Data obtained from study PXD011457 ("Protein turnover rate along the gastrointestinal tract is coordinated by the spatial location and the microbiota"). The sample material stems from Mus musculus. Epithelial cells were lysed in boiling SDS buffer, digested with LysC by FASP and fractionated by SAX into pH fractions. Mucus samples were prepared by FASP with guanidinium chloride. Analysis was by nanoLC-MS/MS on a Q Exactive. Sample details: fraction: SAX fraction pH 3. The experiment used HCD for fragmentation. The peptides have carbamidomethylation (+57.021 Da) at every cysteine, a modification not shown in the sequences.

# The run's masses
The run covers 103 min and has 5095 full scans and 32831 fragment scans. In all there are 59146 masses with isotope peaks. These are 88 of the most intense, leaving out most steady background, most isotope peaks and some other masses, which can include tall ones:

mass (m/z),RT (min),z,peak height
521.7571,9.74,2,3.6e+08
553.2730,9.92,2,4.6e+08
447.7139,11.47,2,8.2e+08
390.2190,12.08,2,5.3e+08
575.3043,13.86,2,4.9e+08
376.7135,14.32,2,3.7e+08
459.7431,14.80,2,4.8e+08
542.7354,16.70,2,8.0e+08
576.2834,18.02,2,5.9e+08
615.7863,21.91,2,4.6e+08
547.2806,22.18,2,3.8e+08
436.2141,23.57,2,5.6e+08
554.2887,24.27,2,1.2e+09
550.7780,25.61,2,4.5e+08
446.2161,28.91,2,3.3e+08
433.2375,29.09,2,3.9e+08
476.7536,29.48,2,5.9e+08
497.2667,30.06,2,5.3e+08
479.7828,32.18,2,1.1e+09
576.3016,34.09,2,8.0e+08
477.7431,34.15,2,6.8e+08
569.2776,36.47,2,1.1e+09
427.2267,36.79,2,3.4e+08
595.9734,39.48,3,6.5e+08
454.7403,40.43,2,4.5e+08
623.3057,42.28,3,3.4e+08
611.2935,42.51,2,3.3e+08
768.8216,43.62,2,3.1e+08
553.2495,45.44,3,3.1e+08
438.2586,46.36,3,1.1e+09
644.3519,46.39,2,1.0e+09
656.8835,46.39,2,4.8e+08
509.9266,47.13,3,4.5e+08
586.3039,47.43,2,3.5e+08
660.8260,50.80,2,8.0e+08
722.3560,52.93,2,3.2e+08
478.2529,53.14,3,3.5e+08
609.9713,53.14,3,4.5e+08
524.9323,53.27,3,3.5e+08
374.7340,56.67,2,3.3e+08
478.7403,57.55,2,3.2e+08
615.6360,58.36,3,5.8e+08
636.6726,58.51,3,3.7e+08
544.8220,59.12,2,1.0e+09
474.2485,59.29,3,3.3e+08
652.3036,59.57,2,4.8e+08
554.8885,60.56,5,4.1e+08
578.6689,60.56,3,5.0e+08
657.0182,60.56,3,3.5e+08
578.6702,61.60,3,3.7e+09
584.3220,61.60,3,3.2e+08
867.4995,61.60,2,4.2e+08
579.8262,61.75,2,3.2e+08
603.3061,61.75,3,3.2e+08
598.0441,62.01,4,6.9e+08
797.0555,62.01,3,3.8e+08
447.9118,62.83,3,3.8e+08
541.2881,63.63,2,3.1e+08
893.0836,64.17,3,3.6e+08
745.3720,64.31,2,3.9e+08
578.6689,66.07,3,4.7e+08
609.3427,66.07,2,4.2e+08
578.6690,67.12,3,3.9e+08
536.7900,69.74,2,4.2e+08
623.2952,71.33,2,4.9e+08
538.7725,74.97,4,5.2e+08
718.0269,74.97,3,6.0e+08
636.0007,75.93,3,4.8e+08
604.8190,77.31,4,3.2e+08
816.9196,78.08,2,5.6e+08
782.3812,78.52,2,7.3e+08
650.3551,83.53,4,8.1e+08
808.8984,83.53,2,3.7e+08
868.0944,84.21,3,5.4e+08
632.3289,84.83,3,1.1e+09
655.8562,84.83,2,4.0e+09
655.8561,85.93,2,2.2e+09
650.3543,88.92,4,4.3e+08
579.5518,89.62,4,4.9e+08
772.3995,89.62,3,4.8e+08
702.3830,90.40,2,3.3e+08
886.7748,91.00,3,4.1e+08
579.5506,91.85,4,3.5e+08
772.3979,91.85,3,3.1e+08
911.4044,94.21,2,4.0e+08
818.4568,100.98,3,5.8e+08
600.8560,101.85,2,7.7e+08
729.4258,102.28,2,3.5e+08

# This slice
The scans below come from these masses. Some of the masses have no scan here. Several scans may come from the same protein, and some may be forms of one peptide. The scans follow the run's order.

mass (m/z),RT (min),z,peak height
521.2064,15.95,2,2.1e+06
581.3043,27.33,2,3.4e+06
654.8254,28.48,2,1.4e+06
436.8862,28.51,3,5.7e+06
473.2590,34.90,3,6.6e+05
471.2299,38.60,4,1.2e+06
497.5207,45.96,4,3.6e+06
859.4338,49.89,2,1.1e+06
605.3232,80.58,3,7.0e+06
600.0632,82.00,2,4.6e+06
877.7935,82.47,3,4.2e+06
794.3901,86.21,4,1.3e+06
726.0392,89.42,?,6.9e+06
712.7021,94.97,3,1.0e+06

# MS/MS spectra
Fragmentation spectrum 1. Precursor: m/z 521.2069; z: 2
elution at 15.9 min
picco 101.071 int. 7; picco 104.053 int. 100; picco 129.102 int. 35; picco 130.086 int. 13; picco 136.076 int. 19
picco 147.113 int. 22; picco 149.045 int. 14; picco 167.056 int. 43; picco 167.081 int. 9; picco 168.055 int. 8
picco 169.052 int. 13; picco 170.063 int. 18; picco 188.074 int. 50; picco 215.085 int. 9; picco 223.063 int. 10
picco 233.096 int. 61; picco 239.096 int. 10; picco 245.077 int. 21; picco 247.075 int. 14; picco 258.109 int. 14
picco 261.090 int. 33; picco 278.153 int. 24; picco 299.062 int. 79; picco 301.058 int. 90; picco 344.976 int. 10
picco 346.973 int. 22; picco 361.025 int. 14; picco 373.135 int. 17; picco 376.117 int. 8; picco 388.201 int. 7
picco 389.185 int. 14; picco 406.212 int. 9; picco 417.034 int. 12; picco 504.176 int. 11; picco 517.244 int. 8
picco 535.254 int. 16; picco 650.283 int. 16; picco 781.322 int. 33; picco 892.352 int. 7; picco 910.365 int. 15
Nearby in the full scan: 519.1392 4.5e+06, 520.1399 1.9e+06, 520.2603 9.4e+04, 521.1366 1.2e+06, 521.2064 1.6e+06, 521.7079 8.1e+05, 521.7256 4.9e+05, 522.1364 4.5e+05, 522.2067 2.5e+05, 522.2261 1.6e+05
Candidate peptides: {"MEMDEQMK": 0.99}
Ions assigned: immonium M (104.053), a2 (233.096), y1-H2O (129.102), b2 (261.090), y6 (781.322), y2 (278.153), y1 (147.113), internal DEQ (373.135), y4 (535.254), y5 (650.283), y7 (910.365), y3-NH3 (389.185), y1-NH3 (130.086), internal MDEQ (504.176), y3 (406.212), internal EMD (376.117), y4-H2O (517.244), y3-H2O (388.201), y7-H2O (892.352), immonium Q (101.071)

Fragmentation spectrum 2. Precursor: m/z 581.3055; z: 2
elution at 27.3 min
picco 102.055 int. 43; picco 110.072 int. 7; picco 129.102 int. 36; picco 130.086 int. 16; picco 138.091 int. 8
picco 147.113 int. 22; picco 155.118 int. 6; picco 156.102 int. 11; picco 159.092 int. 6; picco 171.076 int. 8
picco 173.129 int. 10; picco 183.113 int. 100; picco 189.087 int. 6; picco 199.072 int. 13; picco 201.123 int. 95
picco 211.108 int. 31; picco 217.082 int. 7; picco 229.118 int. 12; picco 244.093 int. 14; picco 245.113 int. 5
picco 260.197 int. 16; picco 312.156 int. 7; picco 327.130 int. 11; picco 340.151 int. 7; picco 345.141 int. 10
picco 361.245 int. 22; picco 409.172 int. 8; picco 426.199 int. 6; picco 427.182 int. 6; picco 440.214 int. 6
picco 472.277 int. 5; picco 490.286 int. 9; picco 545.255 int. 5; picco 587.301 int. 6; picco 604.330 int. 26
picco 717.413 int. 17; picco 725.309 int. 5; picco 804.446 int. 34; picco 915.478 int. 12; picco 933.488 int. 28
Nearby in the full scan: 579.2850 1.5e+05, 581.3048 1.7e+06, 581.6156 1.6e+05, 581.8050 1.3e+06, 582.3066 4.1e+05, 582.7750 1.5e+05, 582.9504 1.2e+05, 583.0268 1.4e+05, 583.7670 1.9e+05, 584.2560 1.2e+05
Candidate peptides: {"EVESLNETLK": 0.99}
Ions assigned: a2 (201.123), a1 (102.055), y1-H2O (129.102), y7 (804.446), b2-H2O (211.108), y8 (933.488), y5 (604.330), y1 (147.113), y3 (361.245), y6 (717.413), y2 (260.197), y1-NH3 (130.086), internal NE (244.093), internal ES-H2O (199.072), y8-H2O (915.478), b2 (229.118), internal NET-H2O (327.130), internal NET (345.141), y4 (490.286), b3-H2O (340.151), internal ES (217.082), b4-H2O (427.182), internal ES-CO (189.087), y5-NH3 (587.301), y4-H2O (472.277)

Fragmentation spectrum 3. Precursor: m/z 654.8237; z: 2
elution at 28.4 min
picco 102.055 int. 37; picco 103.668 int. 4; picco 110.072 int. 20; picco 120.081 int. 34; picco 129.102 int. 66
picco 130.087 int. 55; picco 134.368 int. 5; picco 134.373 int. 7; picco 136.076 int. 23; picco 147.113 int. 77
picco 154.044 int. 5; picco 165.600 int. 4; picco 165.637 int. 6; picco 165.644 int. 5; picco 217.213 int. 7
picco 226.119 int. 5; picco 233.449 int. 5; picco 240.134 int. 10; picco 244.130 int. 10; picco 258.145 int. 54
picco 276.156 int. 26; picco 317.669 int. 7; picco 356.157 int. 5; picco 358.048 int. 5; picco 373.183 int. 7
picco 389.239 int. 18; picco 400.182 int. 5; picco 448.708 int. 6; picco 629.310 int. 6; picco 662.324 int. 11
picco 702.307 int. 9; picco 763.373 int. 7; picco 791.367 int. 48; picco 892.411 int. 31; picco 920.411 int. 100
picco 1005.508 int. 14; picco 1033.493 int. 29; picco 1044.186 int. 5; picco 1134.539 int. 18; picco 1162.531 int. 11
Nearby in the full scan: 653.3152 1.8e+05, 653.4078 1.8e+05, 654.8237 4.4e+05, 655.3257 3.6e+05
Candidate peptides: {"SERAAFEELEK": 0.99}
Ions assigned: b8 (920.411), y1 (147.113), y1-H2O (129.102), y1-NH3 (130.087), y2-H2O (258.145), b7 (791.367), immonium E (102.055), immonium F (120.081), a8 (892.411), b9 (1033.493), y2 (276.156), a10 (1134.539), y3 (389.239), b6 (662.324), b10 (1162.531), b3 (373.183), a7 (763.373), y5-H2O (629.310), b3-NH3 (356.157)

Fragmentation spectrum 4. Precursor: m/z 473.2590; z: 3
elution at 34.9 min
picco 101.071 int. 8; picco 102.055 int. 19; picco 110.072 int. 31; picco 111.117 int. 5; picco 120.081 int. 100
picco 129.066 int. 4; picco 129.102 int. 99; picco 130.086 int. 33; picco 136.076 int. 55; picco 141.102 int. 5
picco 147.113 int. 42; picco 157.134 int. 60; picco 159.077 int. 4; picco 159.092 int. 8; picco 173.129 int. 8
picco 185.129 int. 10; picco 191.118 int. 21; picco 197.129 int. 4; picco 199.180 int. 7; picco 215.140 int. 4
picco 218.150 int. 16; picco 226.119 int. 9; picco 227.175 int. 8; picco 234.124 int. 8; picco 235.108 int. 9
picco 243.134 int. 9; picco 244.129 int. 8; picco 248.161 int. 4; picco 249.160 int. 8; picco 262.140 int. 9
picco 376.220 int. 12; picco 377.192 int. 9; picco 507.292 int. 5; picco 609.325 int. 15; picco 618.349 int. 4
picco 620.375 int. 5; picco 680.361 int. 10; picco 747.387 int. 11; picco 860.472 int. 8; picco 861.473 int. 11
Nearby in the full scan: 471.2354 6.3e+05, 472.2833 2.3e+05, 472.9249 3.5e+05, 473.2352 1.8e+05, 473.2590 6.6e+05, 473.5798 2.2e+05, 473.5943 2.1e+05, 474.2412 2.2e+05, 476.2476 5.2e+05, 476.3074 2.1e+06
Candidate peptides: {"ALEDKLELESAAK selected as M+1": 0.99}
Ions assigned: y1-H2O (129.102), a2 (157.134), y1 (147.113), y1-NH3 (130.086), immonium E (102.055), y2 (218.150), y4 (376.220), y8 13C (861.473), y7 (747.387), b2 (185.129), y5-H2O++ (244.129), y8 (860.472), y6 (618.349)

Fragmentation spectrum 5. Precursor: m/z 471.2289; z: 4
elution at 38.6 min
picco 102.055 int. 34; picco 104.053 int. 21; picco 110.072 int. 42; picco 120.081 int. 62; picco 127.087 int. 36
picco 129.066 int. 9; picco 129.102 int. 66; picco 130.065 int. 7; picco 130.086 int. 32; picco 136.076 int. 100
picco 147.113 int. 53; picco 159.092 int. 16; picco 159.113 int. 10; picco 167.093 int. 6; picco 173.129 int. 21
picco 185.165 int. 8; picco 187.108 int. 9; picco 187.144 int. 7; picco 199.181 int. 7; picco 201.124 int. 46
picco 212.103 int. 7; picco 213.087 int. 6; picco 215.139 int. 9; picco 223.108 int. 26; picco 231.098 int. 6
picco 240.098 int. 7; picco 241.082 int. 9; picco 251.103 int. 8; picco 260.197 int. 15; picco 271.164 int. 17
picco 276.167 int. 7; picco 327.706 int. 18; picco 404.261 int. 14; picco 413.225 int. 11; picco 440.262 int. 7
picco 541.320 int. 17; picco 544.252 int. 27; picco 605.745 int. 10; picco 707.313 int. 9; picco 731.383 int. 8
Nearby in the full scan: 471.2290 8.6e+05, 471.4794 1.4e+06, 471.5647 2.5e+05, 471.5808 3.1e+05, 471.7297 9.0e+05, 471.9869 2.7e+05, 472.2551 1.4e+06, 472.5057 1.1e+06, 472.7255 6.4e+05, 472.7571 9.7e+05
Candidate peptides: {"QEFRYMEEDLHRTK": 0.90}
Ions assigned: immonium Y (136.076), y1-H2O (129.102), immonium F (120.081), y1 (147.113), immonium H (110.072), immonium E (102.055), y1-NH3 (130.086), b4-NH3 (544.252), immonium M (104.053), y5++ (327.706), y4 (541.320), y4++ (271.164), y3 (404.261), b9-H2O++ (605.745), b2-NH3 (241.082), b5-NH3 (707.313), b2-H2O (240.098)

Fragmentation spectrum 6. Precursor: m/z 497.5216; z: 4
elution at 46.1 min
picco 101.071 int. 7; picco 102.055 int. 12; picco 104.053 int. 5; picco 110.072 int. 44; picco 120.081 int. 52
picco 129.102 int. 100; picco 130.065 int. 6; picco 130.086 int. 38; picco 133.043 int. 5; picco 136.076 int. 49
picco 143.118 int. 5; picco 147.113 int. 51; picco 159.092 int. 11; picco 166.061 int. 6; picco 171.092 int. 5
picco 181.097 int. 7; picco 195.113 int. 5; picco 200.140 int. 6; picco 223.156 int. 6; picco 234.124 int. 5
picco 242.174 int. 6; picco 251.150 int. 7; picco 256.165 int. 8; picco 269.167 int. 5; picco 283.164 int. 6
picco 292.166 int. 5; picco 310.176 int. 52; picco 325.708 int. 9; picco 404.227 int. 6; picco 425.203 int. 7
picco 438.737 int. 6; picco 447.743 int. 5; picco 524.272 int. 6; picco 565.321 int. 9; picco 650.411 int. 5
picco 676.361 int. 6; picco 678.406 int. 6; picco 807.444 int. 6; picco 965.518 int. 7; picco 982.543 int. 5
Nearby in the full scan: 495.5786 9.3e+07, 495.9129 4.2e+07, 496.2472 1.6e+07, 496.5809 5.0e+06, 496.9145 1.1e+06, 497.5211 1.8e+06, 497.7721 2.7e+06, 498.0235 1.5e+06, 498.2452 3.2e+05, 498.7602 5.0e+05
Candidate peptides: {"LHRASLESAKQELVDYK": 0.99}
Ions assigned: y1-H2O (129.102), y2 (310.176), y1 (147.113), immonium Y (136.076), immonium H (110.072), y1-NH3 (130.086), immonium E (102.055), b5 (565.321), y3 (425.203), b9 (965.518), b2 (251.150), immonium Q (101.071), y4 (524.272), b6 (678.406), b7 (807.444), b5++ (283.164), internal AK (200.140), b7++ (404.227), b8-H2O++ (438.737), a2 (223.156), a6 (650.411), y2-H2O (292.166), b8++ (447.743)

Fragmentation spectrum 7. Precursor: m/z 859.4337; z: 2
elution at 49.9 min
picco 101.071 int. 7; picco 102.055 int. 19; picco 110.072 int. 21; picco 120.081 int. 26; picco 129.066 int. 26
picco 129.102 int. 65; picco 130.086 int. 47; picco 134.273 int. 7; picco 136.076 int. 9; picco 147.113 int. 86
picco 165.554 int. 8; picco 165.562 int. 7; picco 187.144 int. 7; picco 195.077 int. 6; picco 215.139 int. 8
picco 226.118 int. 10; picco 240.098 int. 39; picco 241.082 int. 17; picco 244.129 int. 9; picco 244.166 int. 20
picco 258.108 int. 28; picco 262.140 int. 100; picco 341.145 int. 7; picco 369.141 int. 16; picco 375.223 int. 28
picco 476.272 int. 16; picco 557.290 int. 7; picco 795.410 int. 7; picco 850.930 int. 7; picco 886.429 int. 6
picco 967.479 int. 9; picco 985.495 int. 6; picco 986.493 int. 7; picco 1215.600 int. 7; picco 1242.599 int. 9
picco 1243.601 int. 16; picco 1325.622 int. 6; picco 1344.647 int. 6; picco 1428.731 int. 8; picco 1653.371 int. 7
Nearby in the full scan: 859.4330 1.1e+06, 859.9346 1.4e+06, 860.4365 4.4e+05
Candidate peptides: {"EQELERTVQETIDK": 0.99}
Ions assigned: y2 (262.140), y1 (147.113), y1-H2O (129.102), y1-NH3 (130.086), b2-H2O (240.098), y3 (375.223), b2 (258.108), a1 (102.055), b2-NH3 (241.082), y4 (476.272), b3-H2O (369.141), b8-H2O (967.479), y2-H2O (244.129), b10 (1242.599), internal TI (215.139), b8 13C (986.493), internal TI-CO (187.144), immonium Q (101.071), b7 (886.429), b11-H2O (1325.622), b8 (985.495)

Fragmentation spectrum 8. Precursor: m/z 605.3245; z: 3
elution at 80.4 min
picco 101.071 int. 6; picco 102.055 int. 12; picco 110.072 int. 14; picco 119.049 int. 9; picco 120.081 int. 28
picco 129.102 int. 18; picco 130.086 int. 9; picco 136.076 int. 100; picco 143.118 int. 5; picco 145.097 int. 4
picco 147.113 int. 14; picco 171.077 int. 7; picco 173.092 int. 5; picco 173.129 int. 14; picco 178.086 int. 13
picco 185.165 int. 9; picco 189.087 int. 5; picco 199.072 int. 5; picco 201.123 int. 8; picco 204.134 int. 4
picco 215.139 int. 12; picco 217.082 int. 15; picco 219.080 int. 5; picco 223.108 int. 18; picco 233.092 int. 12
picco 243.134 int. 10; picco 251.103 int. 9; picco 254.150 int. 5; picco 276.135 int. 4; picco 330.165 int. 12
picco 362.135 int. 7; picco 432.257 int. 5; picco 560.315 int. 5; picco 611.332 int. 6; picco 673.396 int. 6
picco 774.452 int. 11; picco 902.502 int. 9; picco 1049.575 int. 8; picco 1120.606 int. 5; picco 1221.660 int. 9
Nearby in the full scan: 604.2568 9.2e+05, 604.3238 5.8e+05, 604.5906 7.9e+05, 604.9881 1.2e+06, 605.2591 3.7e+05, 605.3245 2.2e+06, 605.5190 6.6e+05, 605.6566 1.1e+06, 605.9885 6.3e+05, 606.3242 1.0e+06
Candidate peptides: {"YSELVTAFQTLQREK selected as M+1": 0.99}
Ions assigned: immonium Y (136.076), immonium F (120.081), y1-H2O (129.102), a2 (223.108), internal SE (217.082), internal VT-CO (173.129), y1 (147.113), immonium E (102.055), b2-H2O (233.092), internal TL (215.139), internal SEL (330.165), y6 (774.452), internal EL (243.134), y7 (902.502), y10 (1221.660), y1-NH3 (130.086), b2 (251.103), internal VT (201.123), y8 (1049.575), b3-H2O (362.135), immonium Q (101.071), y5 (673.396), y10++ (611.332), y3 (432.257), y9 (1120.606), y4 (560.315), internal SE-H2O (199.072), internal TA (173.092), internal SE-CO (189.087), internal TA-CO (145.097), internal FQ (276.135)

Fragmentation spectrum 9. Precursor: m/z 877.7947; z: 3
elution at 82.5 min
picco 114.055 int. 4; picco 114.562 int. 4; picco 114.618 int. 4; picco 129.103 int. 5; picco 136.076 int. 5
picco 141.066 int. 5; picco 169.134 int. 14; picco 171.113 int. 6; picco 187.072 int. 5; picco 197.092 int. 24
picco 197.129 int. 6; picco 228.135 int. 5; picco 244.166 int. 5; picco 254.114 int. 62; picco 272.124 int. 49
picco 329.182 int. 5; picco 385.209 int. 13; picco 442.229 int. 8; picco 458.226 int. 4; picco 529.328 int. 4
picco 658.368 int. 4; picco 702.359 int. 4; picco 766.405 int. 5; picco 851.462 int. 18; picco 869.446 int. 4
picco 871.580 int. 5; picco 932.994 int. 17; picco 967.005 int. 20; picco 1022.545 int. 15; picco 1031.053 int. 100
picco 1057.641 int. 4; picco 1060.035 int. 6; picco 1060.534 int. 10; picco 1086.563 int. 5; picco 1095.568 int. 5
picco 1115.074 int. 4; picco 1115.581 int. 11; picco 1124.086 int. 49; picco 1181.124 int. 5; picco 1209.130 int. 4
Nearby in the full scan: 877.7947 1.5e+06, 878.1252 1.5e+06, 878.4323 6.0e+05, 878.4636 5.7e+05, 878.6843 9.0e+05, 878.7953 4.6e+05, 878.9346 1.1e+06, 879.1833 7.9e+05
Candidate peptides: {"[Acetyl]-ATGLGEPVYGLSEEEGESRILRVK": 0.99}
Ions assigned: y18++ (1031.053), b3-H2O (254.114), b3 (272.124), y20++ (1124.086), b2-H2O (197.092), y15++ (851.462), y16++ (932.994), y18-NH3++ (1022.545), internal PV-CO (169.134), b4 (385.209), y20-NH3++ (1115.581), b5 (442.229), internal GL (171.113), internal PV (197.129), y7 (871.580), y19++ (1095.568), y19-H2O++ (1086.563), internal GLG (228.135), immonium Y (136.076), internal GE (187.072), y1-H2O (129.103), internal TGLG (329.182), y13++ (766.405), y22++ (1209.130), y11++ (658.368), y9++ (529.328), y20-H2O++ (1115.074), y9 (1057.641), b1 (114.055)

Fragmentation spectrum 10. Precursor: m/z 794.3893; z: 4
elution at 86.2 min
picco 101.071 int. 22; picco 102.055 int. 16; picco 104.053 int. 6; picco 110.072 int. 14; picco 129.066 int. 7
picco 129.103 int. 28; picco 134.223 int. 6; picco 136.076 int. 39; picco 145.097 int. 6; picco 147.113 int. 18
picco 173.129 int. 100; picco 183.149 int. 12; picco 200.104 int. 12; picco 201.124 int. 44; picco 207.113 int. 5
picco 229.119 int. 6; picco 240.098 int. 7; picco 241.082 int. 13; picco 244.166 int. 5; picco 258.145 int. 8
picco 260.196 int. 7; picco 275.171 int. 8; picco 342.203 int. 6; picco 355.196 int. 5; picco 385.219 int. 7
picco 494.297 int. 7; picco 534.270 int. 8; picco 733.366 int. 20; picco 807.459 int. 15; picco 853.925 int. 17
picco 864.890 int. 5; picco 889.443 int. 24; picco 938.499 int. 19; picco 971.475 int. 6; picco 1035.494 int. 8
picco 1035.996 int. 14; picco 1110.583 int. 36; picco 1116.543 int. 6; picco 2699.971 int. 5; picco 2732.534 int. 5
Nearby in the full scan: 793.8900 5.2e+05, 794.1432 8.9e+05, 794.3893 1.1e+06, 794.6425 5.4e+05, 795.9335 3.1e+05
Candidate peptides: {"LDLLHSEQSAAREQAGAYEEQLAQMQQK selected as M+2": 0.90}
Ions assigned: a2 (201.124), immonium Y (136.076), y1-H2O (129.103), b17++ (889.443), immonium Q (101.071), y6 (733.366), y1 (147.113), b16++ (853.925), immonium E (102.055), immonium H (110.072), b19++ 13C (1035.996), internal AGA (200.104), y4 (534.270), y2-NH3 (258.145), b19++ (1035.494), y2 (275.171), y3-H2O (385.219), b3 (342.203), b2 (229.119), immonium M (104.053)

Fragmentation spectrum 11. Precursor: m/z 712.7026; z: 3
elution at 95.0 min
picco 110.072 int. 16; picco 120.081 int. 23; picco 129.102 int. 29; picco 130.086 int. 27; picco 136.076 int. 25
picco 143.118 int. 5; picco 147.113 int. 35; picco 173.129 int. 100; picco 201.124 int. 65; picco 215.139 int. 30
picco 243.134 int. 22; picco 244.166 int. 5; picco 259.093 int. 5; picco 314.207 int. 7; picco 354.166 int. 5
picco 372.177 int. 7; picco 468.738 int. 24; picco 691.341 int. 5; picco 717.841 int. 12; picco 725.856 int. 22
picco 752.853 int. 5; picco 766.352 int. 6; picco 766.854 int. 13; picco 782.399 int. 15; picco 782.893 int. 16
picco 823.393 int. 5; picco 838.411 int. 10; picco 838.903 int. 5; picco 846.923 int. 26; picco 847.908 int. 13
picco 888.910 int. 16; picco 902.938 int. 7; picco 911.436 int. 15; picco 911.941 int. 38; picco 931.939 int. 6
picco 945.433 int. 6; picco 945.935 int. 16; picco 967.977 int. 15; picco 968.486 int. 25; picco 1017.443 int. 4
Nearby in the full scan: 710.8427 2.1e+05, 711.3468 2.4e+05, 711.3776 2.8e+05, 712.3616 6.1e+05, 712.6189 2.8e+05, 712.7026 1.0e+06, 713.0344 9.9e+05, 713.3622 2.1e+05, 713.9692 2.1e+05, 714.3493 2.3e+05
Candidate peptides: {"SLLEELASQLDSRCERTK selected as M+1": 0.90}
Ions assigned: a2 (173.129), b2 (201.124), y15++ 13C (911.941), y1 (147.113), internal LE-CO (215.139), y1-H2O (129.102), y1-NH3 (130.086), y14++ (846.923), y16++ 13C (968.486), y7++ (468.738), internal LE (243.134), y12++ (725.856), y16++ (967.977), y15++ (911.436), y13++ (782.399), y14-NH3++ (838.411), y15-NH3++ (902.938), internal LEE (372.177), b3 (314.207), internal EE (259.093), internal LEE-H2O (354.166)

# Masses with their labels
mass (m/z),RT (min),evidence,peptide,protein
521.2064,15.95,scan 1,MEMDEQMK,Golga4
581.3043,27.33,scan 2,EVESLNETLK,Golga4
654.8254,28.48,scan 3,SERAAFEELEK,Golga4
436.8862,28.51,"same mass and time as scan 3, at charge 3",SERAAFEELEK,Golga4
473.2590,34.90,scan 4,ALEDKLELESAAK selected as M+1,Golga4
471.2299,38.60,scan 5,QEFRYMEEDLHRTK,Golga5
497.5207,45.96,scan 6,LHRASLESAKQELVDYK,Golga5
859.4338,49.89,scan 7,EQELERTVQETIDK,Golga4
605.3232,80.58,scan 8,YSELVTAFQTLQREK selected as M+1,Golga4
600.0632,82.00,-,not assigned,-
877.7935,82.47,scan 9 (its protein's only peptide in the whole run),[Acetyl]-ATGLGEPVYGLSEEEGESRILRVK,Nedd4l (rests on one peptide)
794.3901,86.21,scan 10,LDLLHSEQSAAREQAGAYEEQLAQMQQK selected as M+2,Golga4
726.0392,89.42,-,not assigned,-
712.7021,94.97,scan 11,SLLEELASQLDSRCERTK selected as M+1,Golga4

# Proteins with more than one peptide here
- Scans 1, 2, 3, 4, 7, 8, 10 and 11: 8 peptides of Golgin subfamily A member 4 (Golga4, Q91VW5). These scans cover residues 178-192, 428-438, 455-462, 820-847, 1223-1240, 1555-1564, 1639-1651 and 2020-2033 of its 2238 residues.
- Scans 5 and 6: 2 peptides of Golgin subfamily A member 5 (Golga5, Q9QYE6). These scans cover residues 414-430 and 538-551 of its 729 residues.